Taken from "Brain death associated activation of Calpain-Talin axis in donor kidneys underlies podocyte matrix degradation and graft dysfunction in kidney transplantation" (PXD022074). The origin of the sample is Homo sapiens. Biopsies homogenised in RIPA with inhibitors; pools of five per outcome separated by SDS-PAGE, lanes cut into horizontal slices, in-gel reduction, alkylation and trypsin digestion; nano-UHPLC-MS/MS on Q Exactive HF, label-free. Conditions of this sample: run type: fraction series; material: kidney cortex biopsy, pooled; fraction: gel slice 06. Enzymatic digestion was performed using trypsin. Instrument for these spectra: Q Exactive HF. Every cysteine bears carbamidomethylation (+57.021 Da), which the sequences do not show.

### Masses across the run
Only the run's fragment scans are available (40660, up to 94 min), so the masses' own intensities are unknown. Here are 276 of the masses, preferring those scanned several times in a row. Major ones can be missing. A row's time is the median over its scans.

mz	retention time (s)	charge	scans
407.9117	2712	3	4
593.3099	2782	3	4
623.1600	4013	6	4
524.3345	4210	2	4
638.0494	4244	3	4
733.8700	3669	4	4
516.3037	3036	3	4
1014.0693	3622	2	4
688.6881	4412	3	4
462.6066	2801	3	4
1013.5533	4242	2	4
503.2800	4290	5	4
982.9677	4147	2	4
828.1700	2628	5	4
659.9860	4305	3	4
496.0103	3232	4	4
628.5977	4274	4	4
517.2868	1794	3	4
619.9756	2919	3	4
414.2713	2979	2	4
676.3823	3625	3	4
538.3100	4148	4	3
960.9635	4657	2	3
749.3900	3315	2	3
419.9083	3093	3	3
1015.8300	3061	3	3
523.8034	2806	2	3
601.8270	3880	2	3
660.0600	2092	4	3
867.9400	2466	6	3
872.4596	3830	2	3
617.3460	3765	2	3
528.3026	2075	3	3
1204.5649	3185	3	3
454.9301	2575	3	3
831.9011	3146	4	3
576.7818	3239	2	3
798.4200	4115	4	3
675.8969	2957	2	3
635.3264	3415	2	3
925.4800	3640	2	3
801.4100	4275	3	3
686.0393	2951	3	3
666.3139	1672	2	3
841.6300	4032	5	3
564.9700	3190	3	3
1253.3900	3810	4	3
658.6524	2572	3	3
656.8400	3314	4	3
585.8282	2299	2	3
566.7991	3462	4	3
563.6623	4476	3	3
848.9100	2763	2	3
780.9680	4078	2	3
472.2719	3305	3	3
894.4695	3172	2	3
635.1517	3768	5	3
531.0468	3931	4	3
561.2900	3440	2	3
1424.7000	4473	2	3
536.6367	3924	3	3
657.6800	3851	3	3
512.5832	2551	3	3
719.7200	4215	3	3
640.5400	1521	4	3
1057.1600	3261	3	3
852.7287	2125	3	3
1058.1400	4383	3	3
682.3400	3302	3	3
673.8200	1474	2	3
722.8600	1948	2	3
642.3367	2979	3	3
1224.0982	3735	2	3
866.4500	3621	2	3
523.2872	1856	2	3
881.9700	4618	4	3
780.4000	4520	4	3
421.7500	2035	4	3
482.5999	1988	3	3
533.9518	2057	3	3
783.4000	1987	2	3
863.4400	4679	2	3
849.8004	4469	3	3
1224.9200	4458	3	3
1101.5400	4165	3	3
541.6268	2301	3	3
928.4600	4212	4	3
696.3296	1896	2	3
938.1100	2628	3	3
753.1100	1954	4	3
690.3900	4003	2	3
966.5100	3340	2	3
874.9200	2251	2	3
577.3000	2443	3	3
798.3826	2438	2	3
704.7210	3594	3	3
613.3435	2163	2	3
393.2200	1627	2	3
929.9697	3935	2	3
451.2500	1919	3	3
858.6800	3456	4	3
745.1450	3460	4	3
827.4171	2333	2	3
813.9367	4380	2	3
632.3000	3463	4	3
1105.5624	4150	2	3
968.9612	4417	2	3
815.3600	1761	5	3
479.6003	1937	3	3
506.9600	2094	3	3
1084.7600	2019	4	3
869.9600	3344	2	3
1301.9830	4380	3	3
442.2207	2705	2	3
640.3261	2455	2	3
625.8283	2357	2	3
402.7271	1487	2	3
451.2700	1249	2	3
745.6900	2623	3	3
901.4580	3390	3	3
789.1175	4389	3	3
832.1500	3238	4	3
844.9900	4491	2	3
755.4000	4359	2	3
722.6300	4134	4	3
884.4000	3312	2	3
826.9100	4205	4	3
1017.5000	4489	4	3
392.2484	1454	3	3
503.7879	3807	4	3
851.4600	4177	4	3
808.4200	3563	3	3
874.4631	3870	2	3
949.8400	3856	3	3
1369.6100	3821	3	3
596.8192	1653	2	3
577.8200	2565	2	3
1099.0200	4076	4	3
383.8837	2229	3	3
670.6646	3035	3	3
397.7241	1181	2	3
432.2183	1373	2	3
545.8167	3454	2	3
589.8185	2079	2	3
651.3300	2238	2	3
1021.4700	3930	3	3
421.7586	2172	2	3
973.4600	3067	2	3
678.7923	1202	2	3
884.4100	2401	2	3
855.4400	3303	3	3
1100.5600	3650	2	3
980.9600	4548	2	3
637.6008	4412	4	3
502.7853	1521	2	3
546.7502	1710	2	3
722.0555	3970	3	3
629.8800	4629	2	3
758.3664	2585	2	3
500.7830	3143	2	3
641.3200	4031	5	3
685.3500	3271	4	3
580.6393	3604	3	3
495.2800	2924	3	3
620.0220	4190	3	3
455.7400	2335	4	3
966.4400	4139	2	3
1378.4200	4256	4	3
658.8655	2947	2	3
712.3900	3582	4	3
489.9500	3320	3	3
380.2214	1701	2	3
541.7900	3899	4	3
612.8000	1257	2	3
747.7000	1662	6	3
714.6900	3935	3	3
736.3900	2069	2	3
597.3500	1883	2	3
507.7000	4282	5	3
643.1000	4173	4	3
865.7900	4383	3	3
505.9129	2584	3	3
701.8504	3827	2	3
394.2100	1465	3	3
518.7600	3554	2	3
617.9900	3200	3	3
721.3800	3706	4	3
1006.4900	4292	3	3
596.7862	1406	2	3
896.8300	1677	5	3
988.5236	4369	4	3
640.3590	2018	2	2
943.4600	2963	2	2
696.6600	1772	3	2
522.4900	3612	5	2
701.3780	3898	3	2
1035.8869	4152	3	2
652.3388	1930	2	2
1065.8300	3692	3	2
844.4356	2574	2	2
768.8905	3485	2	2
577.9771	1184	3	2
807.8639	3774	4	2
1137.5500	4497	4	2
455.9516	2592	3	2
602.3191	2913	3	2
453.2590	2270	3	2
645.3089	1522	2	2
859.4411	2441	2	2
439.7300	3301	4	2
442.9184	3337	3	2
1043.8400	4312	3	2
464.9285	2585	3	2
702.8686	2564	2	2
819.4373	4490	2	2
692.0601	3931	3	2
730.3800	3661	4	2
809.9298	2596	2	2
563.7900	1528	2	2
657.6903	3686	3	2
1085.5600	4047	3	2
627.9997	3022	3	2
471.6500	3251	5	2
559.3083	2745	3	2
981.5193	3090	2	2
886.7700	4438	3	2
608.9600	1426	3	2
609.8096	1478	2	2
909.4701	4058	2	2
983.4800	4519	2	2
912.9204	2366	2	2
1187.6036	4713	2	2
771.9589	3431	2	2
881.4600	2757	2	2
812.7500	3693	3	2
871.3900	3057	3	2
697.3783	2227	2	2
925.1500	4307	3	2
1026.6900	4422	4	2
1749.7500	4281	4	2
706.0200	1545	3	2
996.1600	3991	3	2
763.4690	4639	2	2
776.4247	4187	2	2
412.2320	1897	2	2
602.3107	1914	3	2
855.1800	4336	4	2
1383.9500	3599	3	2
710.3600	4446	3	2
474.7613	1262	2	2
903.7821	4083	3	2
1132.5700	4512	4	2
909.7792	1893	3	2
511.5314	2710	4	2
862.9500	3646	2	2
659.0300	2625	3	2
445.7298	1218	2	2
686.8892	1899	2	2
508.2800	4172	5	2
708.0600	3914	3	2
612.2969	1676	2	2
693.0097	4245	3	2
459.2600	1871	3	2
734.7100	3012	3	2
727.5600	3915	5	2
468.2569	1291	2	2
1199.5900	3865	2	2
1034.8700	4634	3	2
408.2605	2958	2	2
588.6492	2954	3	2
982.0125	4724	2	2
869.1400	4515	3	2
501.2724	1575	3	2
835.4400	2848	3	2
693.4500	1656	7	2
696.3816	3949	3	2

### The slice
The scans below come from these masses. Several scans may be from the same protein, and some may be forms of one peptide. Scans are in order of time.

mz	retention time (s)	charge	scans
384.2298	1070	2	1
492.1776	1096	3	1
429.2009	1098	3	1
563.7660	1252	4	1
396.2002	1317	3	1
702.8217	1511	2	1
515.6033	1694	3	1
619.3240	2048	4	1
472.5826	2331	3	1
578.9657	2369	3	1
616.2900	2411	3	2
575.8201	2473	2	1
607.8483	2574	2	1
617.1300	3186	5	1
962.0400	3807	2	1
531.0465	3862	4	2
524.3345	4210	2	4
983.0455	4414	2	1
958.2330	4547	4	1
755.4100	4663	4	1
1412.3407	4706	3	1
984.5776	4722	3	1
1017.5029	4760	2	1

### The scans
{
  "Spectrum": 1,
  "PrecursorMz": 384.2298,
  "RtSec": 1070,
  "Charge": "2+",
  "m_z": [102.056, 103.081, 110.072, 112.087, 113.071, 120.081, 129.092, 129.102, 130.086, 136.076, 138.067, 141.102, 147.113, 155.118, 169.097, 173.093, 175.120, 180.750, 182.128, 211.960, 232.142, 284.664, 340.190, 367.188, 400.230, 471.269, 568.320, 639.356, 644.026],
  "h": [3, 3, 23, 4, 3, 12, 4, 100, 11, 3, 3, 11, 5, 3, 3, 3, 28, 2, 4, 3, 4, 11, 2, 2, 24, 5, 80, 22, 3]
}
Assigned peaks: 175.120 = y1, 400.230 = y3, 471.269 = y4, 568.320 = y5, 284.664 = y5 2+, 639.356 = y6, 182.128 = b2-H2O, 141.102 = AP-CO internal, 169.097 = AP internal, 112.087 = immonium R-NH3
Peptide call: KAPAPQR
Assignment confidence: confident, 99%
Runners-up: none close
Source protein: DNA repair protein complementing XP-C cells (XPC, Q01831)

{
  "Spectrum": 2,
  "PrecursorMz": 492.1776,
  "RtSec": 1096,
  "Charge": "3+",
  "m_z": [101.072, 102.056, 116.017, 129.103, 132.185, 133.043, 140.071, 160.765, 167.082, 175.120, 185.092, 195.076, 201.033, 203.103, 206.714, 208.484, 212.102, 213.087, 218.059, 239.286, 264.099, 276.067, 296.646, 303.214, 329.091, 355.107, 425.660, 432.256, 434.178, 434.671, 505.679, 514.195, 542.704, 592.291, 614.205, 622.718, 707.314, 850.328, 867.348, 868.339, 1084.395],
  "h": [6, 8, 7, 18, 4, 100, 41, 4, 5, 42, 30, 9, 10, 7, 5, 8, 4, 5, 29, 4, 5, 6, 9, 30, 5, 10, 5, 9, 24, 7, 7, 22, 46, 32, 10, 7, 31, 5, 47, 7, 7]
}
Assigned peaks: 175.120 = y1, 303.214 = y2, 432.256 = y3, 592.291 = y4, 296.646 = y4 2+, 707.314 = y5, 867.348 = y6, 434.178 = y6 2+, 514.195 = y7 2+, 1084.395 = y8, 542.704 = y8 2+, 622.718 = y9 2+, 850.328 = y6-NH3, 425.660 = y6-NH3 2+, 505.679 = y7-NH3 2+, 614.205 = y9-NH3 2+, 213.087 = b2-H2O, 102.056 = a1, 203.103 = a2, 218.059 = CG internal, 276.067 = CD internal, 133.043 = immonium C(cam)
Peptide call: ETCGCCDCEKR
Assignment confidence: confident, 99%
Runners-up: none close
Source protein: Collagen alpha-2(VI) chain (COL6A2, P12110)

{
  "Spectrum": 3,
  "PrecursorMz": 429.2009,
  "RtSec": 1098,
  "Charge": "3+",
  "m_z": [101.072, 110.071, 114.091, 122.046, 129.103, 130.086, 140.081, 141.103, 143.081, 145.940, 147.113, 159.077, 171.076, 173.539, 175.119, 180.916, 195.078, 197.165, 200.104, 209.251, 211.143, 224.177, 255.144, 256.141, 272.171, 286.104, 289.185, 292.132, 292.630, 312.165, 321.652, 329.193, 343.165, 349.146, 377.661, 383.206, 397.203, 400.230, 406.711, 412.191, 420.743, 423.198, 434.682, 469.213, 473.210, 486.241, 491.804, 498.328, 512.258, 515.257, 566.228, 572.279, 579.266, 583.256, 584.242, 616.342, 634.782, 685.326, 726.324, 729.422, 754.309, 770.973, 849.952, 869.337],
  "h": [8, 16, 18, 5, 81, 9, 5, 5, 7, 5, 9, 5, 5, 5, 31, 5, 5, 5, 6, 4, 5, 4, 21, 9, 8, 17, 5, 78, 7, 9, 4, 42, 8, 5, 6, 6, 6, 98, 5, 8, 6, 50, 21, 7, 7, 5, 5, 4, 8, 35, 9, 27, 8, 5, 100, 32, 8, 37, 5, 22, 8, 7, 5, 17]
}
Assigned peaks: 175.119 = y1, 272.171 = y2, 329.193 = y3, 400.230 = y4, 515.257 = y5, 572.279 = y6, 685.326 = y7, 343.165 = y7 2+, 579.266 = y12 2+, 486.241 = b5, 255.144 = y2-NH3, 312.165 = y3-NH3, 383.206 = y4-NH3, 412.191 = b4-NH3, 469.213 = b5-NH3, 583.256 = b6-H2O, 584.242 = b6-NH3, 292.132 = b6-H2O 2+, 349.146 = b7-NH3 2+, 754.309 = b8-NH3, 377.661 = b8-NH3 2+, 869.337 = b9-NH3, 434.682 = b9-H2O 2+, 101.072 = a1, 423.198 = precursor-H2O 3+, 143.081 = P(ox)G-CO internal, 171.076 = P(ox)G internal, 286.104 = GDP(ox) internal
Peptide call: QGSRGDP(ox)GDAGPR
Assignment confidence: probable, 90%
Runners-up: none close
Source protein: Collagen alpha-2(VI) chain (COL6A2, P12110)

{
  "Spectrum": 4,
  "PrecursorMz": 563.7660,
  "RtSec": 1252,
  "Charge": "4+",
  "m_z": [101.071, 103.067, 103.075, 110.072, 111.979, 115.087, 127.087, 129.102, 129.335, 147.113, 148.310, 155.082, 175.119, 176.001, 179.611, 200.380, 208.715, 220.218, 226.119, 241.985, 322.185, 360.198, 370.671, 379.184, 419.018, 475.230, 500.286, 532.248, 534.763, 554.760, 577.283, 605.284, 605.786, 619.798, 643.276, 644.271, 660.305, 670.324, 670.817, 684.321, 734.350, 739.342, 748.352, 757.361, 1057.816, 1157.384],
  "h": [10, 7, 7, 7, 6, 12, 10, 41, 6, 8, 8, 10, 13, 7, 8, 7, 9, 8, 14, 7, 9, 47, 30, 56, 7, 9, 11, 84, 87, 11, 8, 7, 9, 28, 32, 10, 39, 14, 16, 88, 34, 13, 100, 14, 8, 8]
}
Assigned peaks: 175.119 = y1, 360.198 = y3, 475.230 = y4, 532.248 = y5, 660.305 = y6, 757.361 = y7, 379.184 = y7 2+, 534.763 = b11 2+, 619.798 = b13 2+, 684.321 = b14 2+, 748.352 = b16 2+, 643.276 = y6-NH3, 739.342 = y7-H2O, 370.671 = y7-NH3 2+, 127.087 = GP-CO internal, 155.082 = GP internal, 226.119 = PQ internal, 101.071 = immonium Q
Peptide call: GTP(ox)GTRGPRGDP(ox)GEAGPQGDQGR
Assignment confidence: unlikely, 30%
Runners-up: none close
Source protein: Collagen alpha-1(VI) chain (COL6A1, P12109), if the peptide is right

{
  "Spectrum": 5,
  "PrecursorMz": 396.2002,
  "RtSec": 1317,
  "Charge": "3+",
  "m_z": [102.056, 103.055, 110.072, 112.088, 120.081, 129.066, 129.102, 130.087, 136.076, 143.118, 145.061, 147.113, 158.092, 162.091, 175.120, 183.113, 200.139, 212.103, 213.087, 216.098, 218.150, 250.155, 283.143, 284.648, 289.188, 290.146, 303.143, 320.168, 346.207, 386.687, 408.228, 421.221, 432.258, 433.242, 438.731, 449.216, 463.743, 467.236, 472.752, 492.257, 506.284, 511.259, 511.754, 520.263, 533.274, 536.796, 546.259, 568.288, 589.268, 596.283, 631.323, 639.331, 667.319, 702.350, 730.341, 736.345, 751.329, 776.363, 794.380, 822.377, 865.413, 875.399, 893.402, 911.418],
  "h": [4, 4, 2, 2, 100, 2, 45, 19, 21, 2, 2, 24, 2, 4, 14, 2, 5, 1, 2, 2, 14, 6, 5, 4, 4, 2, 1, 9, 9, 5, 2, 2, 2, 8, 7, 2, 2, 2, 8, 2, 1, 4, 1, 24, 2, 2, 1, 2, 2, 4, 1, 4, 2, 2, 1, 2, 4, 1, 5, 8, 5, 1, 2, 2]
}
Assigned peaks: 147.113 = y1, 218.150 = y2, 289.188 = y3, 346.207 = y4, 433.242 = y5, 438.731 = y9 2+, 467.236 = b3, 596.283 = b4, 667.319 = b5, 129.102 = y1-H2O, 130.087 = y1-NH3, 200.139 = y2-H2O, 702.350 = y8-H2O, 511.259 = y10-H2O 2+, 511.754 = y10-NH3 2+, 736.345 = b6-H2O, 283.143 = a2, 568.288 = a4, 129.066 = GA internal, 145.061 = SG internal, 216.098 = SGA internal, 449.216 = YRE internal, 102.056 = immonium E, 112.088 = immonium R-NH3, 120.081 = immonium F, 136.076 = immonium Y
Peptide call: FYREASSGAAK
Assignment confidence: confident, 99%
Runners-up: none close
Source protein: Collagen alpha-1(VI) chain (COL6A1, P12109)

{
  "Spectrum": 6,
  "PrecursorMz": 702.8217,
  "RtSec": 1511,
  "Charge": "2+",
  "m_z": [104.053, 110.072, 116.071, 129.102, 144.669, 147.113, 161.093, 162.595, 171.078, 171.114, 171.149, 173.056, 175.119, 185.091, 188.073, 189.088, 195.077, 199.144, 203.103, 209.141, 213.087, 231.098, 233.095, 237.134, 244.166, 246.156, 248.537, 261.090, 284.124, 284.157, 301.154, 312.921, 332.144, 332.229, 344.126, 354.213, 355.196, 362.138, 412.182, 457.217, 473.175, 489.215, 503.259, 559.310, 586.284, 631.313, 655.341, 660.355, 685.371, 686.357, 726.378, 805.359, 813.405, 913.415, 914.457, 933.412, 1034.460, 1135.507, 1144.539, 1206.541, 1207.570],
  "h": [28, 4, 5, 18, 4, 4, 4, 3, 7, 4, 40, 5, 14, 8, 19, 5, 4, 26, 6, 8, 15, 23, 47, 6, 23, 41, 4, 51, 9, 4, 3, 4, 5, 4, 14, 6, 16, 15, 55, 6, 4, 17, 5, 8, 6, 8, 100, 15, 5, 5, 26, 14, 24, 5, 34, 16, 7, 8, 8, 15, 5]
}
Assigned peaks: 147.113 = y1, 244.166 = y2, 655.341 = y6, 726.378 = y7, 813.405 = y8, 914.457 = y9, 1144.539 = y11, 261.090 = b2, 362.138 = b3, 129.102 = y1-H2O, 354.213 = y3-H2O, 355.196 = y3-NH3, 344.126 = b3-H2O, 473.175 = b4-H2O, 233.095 = a2, 161.093 = TS-CO internal, 171.078 = TS-H2O internal, 189.088 = TS internal, 203.103 = ET-CO internal, 213.087 = ET-H2O internal, 231.098 = ET internal, 284.124 = PGE internal, 332.144 = TET internal, 412.182 = PGEQ internal, 104.053 = immonium M
Peptide call: METETSAPGEQPK
Assignment confidence: confident, 99%
Runners-up: none close
Source protein: Electrogenic sodium bicarbonate cotransporter 1 (SLC4A4, Q9Y6R1)

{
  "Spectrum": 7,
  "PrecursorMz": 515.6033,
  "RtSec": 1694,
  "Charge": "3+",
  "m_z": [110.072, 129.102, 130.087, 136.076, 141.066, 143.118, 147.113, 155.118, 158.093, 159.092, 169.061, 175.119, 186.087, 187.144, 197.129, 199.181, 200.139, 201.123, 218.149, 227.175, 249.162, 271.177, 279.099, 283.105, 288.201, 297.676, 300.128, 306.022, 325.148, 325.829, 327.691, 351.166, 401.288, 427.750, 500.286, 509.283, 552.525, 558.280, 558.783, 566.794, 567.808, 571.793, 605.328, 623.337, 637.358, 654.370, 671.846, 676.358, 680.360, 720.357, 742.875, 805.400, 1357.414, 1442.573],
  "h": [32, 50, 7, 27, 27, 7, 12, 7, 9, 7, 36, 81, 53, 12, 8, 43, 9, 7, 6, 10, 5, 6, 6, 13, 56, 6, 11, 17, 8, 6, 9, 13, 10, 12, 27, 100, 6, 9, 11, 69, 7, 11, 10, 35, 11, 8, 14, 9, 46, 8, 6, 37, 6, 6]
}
Assigned peaks: 175.119 = y1, 654.370 = y5, 327.691 = y5 2+, 427.750 = y7 2+, 509.283 = y8 2+, 566.794 = y9 2+, 623.337 = y10 2+, 680.360 = y11 2+, 186.087 = b2, 300.128 = b3, 500.286 = y4-NH3, 637.358 = y5-NH3, 558.280 = y9-NH3 2+, 671.846 = y11-NH3 2+, 169.061 = b2-NH3, 283.105 = b3-NH3, 158.093 = a2, 201.123 = TV internal, 279.099 = DY internal, 110.072 = immonium H, 136.076 = immonium Y, 558.783 = y9-NH3 2+ isotope
Peptide call: ANNIDYTVHSVRR
Assignment confidence: confident, 99%
Runners-up: none close
Source protein: Tripeptidyl-peptidase 2 (TPP2, P29144)

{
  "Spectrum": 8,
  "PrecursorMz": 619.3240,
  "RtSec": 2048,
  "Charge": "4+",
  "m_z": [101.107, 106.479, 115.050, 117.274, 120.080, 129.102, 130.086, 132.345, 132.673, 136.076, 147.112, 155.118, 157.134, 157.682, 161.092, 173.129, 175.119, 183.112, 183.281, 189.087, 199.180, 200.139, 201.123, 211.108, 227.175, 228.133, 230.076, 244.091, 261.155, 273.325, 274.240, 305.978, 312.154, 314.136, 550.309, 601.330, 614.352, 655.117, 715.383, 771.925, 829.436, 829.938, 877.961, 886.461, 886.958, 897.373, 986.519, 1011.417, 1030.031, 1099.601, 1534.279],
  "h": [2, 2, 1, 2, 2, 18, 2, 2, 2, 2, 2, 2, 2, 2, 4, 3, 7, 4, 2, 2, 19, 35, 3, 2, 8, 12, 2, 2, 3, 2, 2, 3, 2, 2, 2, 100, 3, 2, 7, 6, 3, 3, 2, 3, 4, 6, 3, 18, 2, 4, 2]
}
Assigned peaks: 147.112 = y1, 261.155 = y2, 1099.601 = y9, 550.309 = y9 2+, 614.352 = y10 2+, 715.383 = y12 2+, 771.925 = y13 2+, 829.436 = y14 2+, 886.461 = y15 2+, 986.519 = y17 2+, 1030.031 = y18 2+, 228.133 = b2, 129.102 = y1-H2O, 130.086 = y1-NH3, 211.108 = b2-NH3, 312.154 = b3-NH3, 200.139 = a2, 101.107 = immonium K, 829.938 = y14 2+ isotope, 886.958 = y15 2+ isotope
Peptide call: NLTSSSLNDISDKPEKDQLKNK
Assignment confidence: confident, 99%
Runners-up: none close
Source protein: Electrogenic sodium bicarbonate cotransporter 1 (SLC4A4, Q9Y6R1)

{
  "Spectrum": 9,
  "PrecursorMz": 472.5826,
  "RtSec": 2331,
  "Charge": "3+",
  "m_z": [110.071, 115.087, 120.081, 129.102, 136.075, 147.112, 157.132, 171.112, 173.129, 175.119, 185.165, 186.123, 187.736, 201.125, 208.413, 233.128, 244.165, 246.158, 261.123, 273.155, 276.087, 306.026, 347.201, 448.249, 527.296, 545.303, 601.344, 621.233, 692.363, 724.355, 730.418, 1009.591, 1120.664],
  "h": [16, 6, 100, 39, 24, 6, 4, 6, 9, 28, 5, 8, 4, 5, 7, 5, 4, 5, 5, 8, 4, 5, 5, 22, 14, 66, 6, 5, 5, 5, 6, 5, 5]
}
Assigned peaks: 175.119 = y1, 246.158 = y2, 347.201 = y3, 448.249 = y4, 545.303 = y5, 273.155 = y5 2+, 692.363 = y6, 724.355 = b6, 527.296 = y5-H2O, 233.128 = PY-CO internal, 261.123 = PY internal, 120.081 = immonium F, 136.075 = immonium Y
Peptide call: FKTSPYFPTTAR
Assignment confidence: confident, 99%
Runners-up: none close
Source protein: Electrogenic sodium bicarbonate cotransporter 1 (SLC4A4, Q9Y6R1)

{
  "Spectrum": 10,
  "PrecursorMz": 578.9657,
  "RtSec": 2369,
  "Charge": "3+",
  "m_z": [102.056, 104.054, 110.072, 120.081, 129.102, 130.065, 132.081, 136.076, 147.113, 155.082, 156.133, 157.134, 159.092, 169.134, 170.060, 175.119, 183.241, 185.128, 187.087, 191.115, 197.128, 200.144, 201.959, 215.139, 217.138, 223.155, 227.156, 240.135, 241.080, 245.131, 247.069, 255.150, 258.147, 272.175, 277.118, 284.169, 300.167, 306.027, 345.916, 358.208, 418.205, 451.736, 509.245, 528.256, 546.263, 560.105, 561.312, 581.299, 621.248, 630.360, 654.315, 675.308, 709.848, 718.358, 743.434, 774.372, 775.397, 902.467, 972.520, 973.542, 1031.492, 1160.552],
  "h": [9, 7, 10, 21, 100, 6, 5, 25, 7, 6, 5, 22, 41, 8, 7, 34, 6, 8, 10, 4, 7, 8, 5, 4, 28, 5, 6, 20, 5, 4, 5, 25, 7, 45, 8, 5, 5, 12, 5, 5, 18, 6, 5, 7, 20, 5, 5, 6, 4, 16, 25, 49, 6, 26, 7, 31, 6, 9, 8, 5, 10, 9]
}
Assigned peaks: 175.119 = y1, 418.205 = y4, 546.263 = y5, 675.308 = y6, 774.372 = y7, 902.467 = y8, 451.736 = y8 2+, 1031.492 = y9, 1160.552 = y10, 654.315 = y11 2+, 718.358 = y12 2+, 300.167 = b2, 528.256 = y5-H2O, 709.848 = y12-NH3 2+, 272.175 = a2, 277.118 = FE internal, 102.056 = immonium E, 120.081 = immonium F, 159.092 = immonium W
Peptide call: WIKFEEKVEQGGER
Assignment confidence: confident, 99%
Runners-up: none close
Source protein: Electrogenic sodium bicarbonate cotransporter 1 (SLC4A4, Q9Y6R1)

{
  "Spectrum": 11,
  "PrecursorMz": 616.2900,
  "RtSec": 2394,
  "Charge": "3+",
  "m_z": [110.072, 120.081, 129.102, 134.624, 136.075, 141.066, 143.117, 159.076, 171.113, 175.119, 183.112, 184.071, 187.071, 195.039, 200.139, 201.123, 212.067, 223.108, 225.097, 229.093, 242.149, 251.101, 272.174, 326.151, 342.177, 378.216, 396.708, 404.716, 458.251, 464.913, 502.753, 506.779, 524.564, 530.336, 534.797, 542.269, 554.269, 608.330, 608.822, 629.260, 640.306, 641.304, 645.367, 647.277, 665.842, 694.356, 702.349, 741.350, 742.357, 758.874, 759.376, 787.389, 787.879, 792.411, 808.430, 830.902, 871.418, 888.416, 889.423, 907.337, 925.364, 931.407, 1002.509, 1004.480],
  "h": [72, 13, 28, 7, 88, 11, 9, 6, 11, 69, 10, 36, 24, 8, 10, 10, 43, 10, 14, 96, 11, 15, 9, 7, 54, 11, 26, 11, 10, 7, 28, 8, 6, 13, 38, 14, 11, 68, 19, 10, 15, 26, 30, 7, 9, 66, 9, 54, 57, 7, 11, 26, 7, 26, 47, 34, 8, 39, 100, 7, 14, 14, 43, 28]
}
Assigned peaks: none made
Peptide call: no confident match

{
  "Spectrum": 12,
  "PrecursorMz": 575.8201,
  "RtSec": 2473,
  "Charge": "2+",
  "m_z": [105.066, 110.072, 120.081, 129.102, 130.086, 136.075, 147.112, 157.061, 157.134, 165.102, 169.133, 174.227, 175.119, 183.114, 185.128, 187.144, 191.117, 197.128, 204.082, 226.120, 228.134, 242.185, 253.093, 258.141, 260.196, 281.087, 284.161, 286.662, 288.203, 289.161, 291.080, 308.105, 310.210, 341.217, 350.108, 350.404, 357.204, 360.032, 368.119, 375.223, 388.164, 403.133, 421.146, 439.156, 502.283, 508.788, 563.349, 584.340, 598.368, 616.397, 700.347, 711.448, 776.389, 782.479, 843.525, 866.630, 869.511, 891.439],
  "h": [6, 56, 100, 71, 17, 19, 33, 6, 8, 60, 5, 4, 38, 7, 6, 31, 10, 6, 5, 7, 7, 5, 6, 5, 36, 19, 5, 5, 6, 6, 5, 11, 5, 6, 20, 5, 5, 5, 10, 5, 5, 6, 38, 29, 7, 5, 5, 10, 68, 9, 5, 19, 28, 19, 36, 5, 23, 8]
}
Assigned peaks: 147.112 = y1, 260.196 = y2, 375.223 = y3, 616.397 = y5, 843.525 = y8, 502.283 = y9 2+, 308.105 = b2, 891.439 = b8, 129.102 = y1-H2O, 130.086 = y1-NH3, 242.185 = y2-H2O, 228.134 = GGL internal, 341.217 = GGLI internal, 388.164 = CGGL internal, 120.081 = immonium F
Peptide call: FCGGLIKDIK
Assignment confidence: confident, 99%
Runners-up: none close
Source protein: Electrogenic sodium bicarbonate cotransporter 1 (SLC4A4, Q9Y6R1)

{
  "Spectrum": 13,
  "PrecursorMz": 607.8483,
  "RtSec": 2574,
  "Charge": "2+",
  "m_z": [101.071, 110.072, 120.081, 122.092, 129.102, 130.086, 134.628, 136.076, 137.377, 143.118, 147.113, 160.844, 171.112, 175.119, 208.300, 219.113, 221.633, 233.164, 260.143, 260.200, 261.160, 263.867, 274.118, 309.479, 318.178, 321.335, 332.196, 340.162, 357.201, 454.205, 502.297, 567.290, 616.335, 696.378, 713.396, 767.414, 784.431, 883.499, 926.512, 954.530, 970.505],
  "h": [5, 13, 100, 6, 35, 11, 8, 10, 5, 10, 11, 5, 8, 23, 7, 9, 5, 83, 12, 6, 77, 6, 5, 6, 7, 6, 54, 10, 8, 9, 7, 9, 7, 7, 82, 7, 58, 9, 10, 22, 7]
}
Assigned peaks: 147.113 = y1, 260.200 = y2, 616.335 = y5, 357.201 = y6 2+, 784.431 = y7, 883.499 = y8, 954.530 = y9, 261.160 = b2, 332.196 = b3, 502.297 = b5, 713.396 = b7, 129.102 = y1-H2O, 130.086 = y1-NH3, 767.414 = y7-NH3, 696.378 = b7-NH3, 233.164 = a2, 143.118 = AV-CO internal, 171.112 = AV internal, 219.113 = FA internal, 340.162 = PNQ internal, 454.205 = PNQN internal, 567.290 = PNQNL internal, 101.071 = immonium Q, 120.081 = immonium F
Peptide call: LFAVAPNQNLK
Assignment confidence: confident, 99%
Runners-up: none close
Source protein: Collagen alpha-2(VI) chain (COL6A2, P12110)

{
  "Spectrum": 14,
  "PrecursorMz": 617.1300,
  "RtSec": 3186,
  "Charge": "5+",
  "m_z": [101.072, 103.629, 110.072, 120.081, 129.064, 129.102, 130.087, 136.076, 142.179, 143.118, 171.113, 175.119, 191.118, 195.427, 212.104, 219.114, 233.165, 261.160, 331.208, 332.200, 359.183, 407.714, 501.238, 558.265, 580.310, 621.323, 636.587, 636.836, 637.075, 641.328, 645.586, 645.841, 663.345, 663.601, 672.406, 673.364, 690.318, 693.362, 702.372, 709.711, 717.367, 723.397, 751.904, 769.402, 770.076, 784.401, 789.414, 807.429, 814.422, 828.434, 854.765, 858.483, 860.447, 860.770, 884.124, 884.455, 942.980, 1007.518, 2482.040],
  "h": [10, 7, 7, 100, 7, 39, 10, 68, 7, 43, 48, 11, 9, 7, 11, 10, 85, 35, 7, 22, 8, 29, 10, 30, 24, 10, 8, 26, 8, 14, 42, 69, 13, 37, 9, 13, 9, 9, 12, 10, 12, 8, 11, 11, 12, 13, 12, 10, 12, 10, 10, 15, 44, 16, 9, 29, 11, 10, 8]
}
Assigned peaks: 175.119 = y1, 580.310 = y4, 717.367 = y5, 359.183 = y5 2+, 814.422 = y6, 407.714 = y6 2+, 942.980 = y16 2+, 860.447 = y22 3+, 884.124 = y23 3+, 261.160 = b2, 332.200 = b3, 233.165 = a2, 101.072 = immonium Q, 110.072 = immonium H, 120.081 = immonium F, 136.076 = immonium Y, 884.455 = y23 3+ isotope
Peptide call: LFAVAPNQNLKEQGLRDIASTPHELYR with an M+1 precursor
Assignment confidence: possible, 40%
Runners-up: LFAVAPNQN(deam)LKEQGLRDIASTPHELYR [unlikely, 20%]; LFAVAPN(deam)QNLKEQGLRDIASTPHELYR [unlikely, 20%]
Source protein: Collagen alpha-2(VI) chain (COL6A2, P12110), if the peptide is right

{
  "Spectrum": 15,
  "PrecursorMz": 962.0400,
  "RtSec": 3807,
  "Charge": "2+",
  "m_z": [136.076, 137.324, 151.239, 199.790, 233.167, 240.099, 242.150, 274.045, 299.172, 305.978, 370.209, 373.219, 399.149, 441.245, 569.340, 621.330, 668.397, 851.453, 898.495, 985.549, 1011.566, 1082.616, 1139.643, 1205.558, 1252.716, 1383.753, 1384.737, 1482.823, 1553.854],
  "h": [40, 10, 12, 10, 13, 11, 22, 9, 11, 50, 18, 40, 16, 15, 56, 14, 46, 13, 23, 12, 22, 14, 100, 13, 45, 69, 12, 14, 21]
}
Assigned peaks: 373.219 = y3, 569.340 = y5, 668.397 = y6, 898.495 = y8, 1011.566 = y9, 1082.616 = y10, 1139.643 = y11, 1252.716 = y12, 1383.753 = y13, 1482.823 = y14, 1553.854 = y15, 242.150 = b2, 370.209 = b3, 441.245 = b4, 299.172 = QAV internal
Peptide call: LQQAVMLGALTEVPVPTR
Assignment confidence: confident, 99%
Runners-up: none close
Source protein: Electrogenic sodium bicarbonate cotransporter 1 (SLC4A4, Q9Y6R1)

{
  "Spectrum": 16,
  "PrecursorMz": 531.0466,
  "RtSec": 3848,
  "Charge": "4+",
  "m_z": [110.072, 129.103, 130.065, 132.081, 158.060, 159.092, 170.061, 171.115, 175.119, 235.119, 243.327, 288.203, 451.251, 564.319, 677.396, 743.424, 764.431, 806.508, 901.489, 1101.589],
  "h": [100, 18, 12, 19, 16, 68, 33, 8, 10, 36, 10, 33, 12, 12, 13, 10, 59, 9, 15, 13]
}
Assigned peaks: 175.119 = y1, 288.203 = y2, 564.319 = y4, 677.396 = y5, 764.431 = y6, 901.489 = y7, 451.251 = y7 2+, 743.424 = y13 2+, 235.119 = PH internal, 110.072 = immonium H, 159.092 = immonium W
Peptide call: WSKPHVATLSLHSLFELR
Assignment confidence: probable, 90%
Runners-up: none close
Source protein: Electrogenic sodium bicarbonate cotransporter 1 (SLC4A4, Q9Y6R1)

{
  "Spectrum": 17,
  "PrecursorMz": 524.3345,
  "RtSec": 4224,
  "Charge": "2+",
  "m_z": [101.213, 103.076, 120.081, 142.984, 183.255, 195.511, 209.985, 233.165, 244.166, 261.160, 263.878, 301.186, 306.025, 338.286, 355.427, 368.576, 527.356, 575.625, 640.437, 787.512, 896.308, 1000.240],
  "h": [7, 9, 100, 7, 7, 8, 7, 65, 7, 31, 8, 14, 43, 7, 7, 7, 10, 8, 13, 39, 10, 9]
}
Assigned peaks: 244.166 = y2, 301.186 = y3, 527.356 = y5, 640.437 = y6, 787.512 = y7, 261.160 = b2, 233.165 = a2, 120.081 = immonium F
Peptide call: FLFILLGPK
Assignment confidence: confident, 99%
Runners-up: none close
Source protein: Electrogenic sodium bicarbonate cotransporter 1 (SLC4A4, Q9Y6R1)

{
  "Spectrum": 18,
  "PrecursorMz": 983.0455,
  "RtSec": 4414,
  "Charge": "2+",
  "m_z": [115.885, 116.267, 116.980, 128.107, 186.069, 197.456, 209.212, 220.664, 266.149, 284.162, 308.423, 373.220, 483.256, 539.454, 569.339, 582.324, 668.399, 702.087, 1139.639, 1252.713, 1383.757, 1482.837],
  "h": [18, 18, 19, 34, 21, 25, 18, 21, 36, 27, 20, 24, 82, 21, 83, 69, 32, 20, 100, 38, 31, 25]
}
Assigned peaks: 373.220 = y3, 569.339 = y5, 668.399 = y6, 1139.639 = y11, 1252.713 = y12, 1383.757 = y13, 1482.837 = y14, 284.162 = b2, 483.256 = b4, 582.324 = b5, 266.149 = b2-H2O, 128.107 = a1
Peptide call: (ac)-LQQAVMLGALTEVPVPTR
Assignment confidence: unlikely, 35%
Runners-up: none close
Source protein: Electrogenic sodium bicarbonate cotransporter 1 (SLC4A4, Q9Y6R1), if the peptide is right

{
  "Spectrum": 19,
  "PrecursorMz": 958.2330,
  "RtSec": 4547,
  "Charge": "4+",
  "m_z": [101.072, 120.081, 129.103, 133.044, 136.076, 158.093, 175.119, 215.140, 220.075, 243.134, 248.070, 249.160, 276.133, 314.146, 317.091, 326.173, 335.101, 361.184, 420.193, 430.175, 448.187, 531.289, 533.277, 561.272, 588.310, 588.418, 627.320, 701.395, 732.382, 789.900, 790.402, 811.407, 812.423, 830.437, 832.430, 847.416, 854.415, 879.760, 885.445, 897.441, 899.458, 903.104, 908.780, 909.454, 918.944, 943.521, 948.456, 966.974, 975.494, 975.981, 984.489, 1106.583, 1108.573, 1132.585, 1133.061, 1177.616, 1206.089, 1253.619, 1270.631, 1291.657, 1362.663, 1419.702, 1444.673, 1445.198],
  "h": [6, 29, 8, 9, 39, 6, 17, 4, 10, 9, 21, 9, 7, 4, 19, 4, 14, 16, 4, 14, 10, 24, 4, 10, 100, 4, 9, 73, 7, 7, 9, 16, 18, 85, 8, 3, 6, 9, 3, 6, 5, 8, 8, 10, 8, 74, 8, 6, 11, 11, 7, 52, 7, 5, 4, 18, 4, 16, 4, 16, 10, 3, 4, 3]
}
Assigned peaks: 175.119 = y1, 361.184 = y3, 531.289 = y5, 588.310 = y6, 701.395 = y7, 830.437 = y8, 943.521 = y9, 1106.583 = y10, 1177.616 = y11, 1291.657 = y12, 1419.702 = y13, 248.070 = b2, 335.101 = b3, 448.187 = b4, 561.272 = b5, 811.407 = b7, 1253.619 = b11, 627.320 = b11 2+, 732.382 = b13 2+, 789.900 = b14 2+, 854.415 = b15 2+, 918.944 = b16 2+, 975.494 = b17 2+, 1206.089 = b21 2+, 1362.663 = b24 2+, 908.780 = b24 3+, 158.093 = y1-NH3, 812.423 = y8-H2O, 317.091 = b3-H2O, 430.175 = b4-H2O, 966.974 = b17-NH3 2+, 133.044 = a1, 220.075 = a2, 420.193 = a4, 533.277 = a5, 215.140 = EL-CO internal, 243.134 = EL internal, 276.133 = FQ internal, 314.146 = QNA internal, 326.173 = PLD internal, 101.072 = immonium Q, 120.081 = immonium F, 136.076 = immonium Y, 790.402 = b14 2+ isotope
Peptide call: CSSILLHGKEQPLDEELKDAFQNAYLELGGLGER
Assignment confidence: confident, 99%
Runners-up: none close
Source protein: Sodium/potassium-transporting ATPase subunit alpha-1 (ATP1A1, P05023)

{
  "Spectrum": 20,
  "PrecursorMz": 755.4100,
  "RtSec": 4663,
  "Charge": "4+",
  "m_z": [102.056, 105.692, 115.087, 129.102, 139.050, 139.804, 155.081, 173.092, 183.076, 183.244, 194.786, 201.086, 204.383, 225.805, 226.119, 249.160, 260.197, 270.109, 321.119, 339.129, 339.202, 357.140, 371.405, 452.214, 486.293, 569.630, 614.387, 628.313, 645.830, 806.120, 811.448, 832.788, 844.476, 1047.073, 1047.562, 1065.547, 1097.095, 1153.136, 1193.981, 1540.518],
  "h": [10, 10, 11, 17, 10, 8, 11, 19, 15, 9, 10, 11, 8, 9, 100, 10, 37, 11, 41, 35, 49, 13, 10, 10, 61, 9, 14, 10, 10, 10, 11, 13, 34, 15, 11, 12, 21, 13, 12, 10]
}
Assigned peaks: 260.197 = y2, 486.293 = y4, 614.387 = y5, 811.448 = y14 2+, 1047.562 = y18 2+, 1097.095 = y19 2+, 201.086 = b2, 129.102 = y1-H2O, 183.076 = b2-H2O, 270.109 = b3-H2O, 357.140 = b4-H2O, 102.056 = a1, 173.092 = a2, 339.202 = LPQ internal
Peptide call: EASSLPQLVEMIVDHQ(deam)IETGLLKPELK
Assignment confidence: possible, 45%
Runners-up: EASSLPQLVEMIVDHQIETGLLKPELK with an M+1 precursor [unlikely, 35%]
Source protein: Electrogenic sodium bicarbonate cotransporter 1 (SLC4A4, Q9Y6R1), if the peptide is right

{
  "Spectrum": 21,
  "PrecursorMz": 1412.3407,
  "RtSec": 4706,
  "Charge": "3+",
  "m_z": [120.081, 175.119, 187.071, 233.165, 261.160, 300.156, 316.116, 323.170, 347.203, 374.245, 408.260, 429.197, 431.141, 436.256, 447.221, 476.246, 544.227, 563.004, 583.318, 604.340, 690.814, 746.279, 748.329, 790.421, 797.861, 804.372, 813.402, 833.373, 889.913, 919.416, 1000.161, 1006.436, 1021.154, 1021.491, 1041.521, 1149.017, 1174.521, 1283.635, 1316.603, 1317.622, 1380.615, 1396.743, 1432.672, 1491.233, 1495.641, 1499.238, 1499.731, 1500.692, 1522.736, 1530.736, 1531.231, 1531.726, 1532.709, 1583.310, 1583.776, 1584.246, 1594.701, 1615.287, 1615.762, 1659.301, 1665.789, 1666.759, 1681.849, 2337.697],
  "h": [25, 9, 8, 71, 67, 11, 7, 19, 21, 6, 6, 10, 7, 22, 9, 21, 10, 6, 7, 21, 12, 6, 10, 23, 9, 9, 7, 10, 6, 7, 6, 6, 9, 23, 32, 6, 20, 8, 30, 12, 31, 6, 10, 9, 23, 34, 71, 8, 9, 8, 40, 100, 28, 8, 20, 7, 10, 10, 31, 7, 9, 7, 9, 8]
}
Assigned peaks: 175.119 = y1, 347.203 = y3, 476.246 = y4, 604.340 = y5, 790.421 = y6, 1380.615 = y11, 690.814 = y11 2+, 1495.641 = y12, 748.329 = y12 2+, 1594.701 = y13, 797.861 = y13 2+, 833.373 = y14 2+, 889.913 = y15 2+, 1531.231 = y26 2+, 1615.287 = y28 2+, 261.160 = b2, 374.245 = b3, 804.372 = b7, 919.416 = b8, 1006.436 = b9, 1174.521 = b11, 1499.238 = y26-CH4SO 2+, 1522.736 = y26-NH3 2+, 233.165 = a2, 187.071 = GE internal, 300.156 = LGE internal, 323.170 = PPQ internal, 429.197 = LGEE internal, 431.141 = GEED internal, 436.256 = PPQL internal, 120.081 = immonium F, 1499.731 = y26-CH4SO 2+ isotope, 1531.726 = y26 2+ isotope
Peptide call: FILGEEDDSPAPPQLFTELDELLAVDGQEM(ox)EWKETAR
Assignment confidence: probable, 90%
Runners-up: none close
Source protein: Electrogenic sodium bicarbonate cotransporter 1 (SLC4A4, Q9Y6R1)

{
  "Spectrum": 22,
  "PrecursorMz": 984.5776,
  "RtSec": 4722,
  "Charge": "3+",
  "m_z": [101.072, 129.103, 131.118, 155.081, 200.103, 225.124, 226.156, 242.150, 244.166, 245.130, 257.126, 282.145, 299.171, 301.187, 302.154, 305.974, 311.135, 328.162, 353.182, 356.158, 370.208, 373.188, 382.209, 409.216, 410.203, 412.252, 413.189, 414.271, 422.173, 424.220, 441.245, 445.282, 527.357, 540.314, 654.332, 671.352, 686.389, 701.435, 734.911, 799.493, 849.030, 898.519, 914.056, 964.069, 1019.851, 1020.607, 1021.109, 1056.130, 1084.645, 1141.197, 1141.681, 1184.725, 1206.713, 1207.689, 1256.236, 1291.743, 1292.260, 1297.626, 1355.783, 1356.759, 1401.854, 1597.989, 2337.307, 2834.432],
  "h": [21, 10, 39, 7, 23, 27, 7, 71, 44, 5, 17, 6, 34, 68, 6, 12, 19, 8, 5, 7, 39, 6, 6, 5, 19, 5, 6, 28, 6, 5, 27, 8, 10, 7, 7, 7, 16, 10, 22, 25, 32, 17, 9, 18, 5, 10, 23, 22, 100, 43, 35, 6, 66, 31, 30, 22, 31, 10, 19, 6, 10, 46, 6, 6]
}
Against scan 15, the neutral mass is about 1028.65 Da heavier. Recurring here: that scan's b2, b3 and b4. Shifted by that mass: scan 15's y3 to 1401.854 (y12 here), y5 to 1597.989 (y14 here).
Assigned peaks: 244.166 = y2, 301.187 = y3, 414.271 = y4, 527.357 = y5, 1401.854 = y12, 701.435 = y12 2+, 1597.989 = y14, 799.493 = y14 2+, 849.030 = y15 2+, 964.069 = y17 2+, 1020.607 = y18 2+, 1056.130 = y19 2+, 1084.645 = y20 2+, 1141.197 = y21 2+, 1206.713 = y22 2+, 1256.236 = y23 2+, 1291.743 = y24 2+, 1355.783 = y25 2+, 242.150 = b2, 370.208 = b3, 441.245 = b4, 540.314 = b5, 671.352 = b6, 129.103 = y1-H2O, 226.156 = y2-H2O, 225.124 = b2-NH3, 353.182 = b3-NH3, 424.220 = b4-NH3, 654.332 = b6-NH3, 155.081 = GP internal, 200.103 = QA internal, 245.130 = ML internal, 257.126 = QQ internal, 299.171 = QAV internal, 302.154 = AVM internal, 328.162 = QQA internal, 373.188 = MLGA internal, 101.072 = immonium Q, 1021.109 = y18 2+ isotope
Peptide call: LQQAVMLGALTEVPVPTRFLFILLGPK
Assignment confidence: confident, 99%
Runners-up: none close
Source protein: Electrogenic sodium bicarbonate cotransporter 1 (SLC4A4, Q9Y6R1)

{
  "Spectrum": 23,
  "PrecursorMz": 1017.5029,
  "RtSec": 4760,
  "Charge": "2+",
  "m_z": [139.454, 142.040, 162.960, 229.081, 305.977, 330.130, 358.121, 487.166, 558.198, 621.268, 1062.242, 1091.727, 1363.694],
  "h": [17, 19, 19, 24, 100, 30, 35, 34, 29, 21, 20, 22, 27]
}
Assigned peaks: 1363.694 = y12, 229.081 = b2, 358.121 = b3, 487.166 = b4, 558.198 = b5, 330.130 = a3
Peptide call: (ac)-DAEEAISQTIDTIVDMIK
Assignment confidence: possible, 40%
Runners-up: none close
Source protein: Collagen alpha-1(VI) chain (COL6A1, P12109), if the peptide is right

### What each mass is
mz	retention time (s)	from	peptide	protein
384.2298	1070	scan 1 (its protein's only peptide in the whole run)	KAPAPQR	XPC (rests on one peptide)
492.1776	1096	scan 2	ETCGCCDCEKR	COL6A2
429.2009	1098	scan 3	QGSRGDP(ox)GDAGPR	COL6A2
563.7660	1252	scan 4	GTP(ox)GTRGPRGDP(ox)GEAGPQGDQGR (only a guess)	COL6A1, if the peptide is right
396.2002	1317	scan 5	FYREASSGAAK	COL6A1
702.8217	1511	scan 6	METETSAPGEQPK	SLC4A4
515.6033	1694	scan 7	ANNIDYTVHSVRR	TPP2
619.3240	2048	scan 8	NLTSSSLNDISDKPEKDQLKNK	SLC4A4
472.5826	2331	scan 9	FKTSPYFPTTAR	SLC4A4
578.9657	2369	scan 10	WIKFEEKVEQGGER	SLC4A4
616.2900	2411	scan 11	unlabelled	-
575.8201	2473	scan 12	FCGGLIKDIK	SLC4A4
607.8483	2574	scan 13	LFAVAPNQNLK	COL6A2
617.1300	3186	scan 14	LFAVAPNQNLKEQGLRDIASTPHELYR with an M+1 precursor (only a guess)	COL6A2, if the peptide is right
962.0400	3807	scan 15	LQQAVMLGALTEVPVPTR	SLC4A4
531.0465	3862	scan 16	WSKPHVATLSLHSLFELR	SLC4A4
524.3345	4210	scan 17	FLFILLGPK	SLC4A4
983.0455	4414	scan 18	(ac)-LQQAVMLGALTEVPVPTR (only a guess)	SLC4A4, if the peptide is right
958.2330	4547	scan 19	CSSILLHGKEQPLDEELKDAFQNAYLELGGLGER	ATP1A1
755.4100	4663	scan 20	EASSLPQLVEMIVDHQ(deam)IETGLLKPELK (only a guess)	SLC4A4, if the peptide is right
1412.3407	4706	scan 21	FILGEEDDSPAPPQLFTELDELLAVDGQEM(ox)EWKETAR	SLC4A4
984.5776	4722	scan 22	LQQAVMLGALTEVPVPTRFLFILLGPK	SLC4A4
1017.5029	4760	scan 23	(ac)-DAEEAISQTIDTIVDMIK (only a guess)	COL6A1, if the peptide is right

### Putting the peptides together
- Scans 2, 3 and 13: 3 peptides of Collagen alpha-2(VI) chain (COL6A2, P12110). These scans cover residues 187-197, 486-498 and 600-610 of its 1019 residues. Scan 14 may belong here too.
- Scans 6, 8, 9, 10, 12, 15, 16, 17, 21 and 22: 10 peptides of Electrogenic sodium bicarbonate cotransporter 1 (SLC4A4, Q9Y6R1). These scans cover residues 94-162, 252-273, 305-331, 442-451, 713-724 and 857-869 of its 1079 residues. Scans 18 and 20 may belong here too.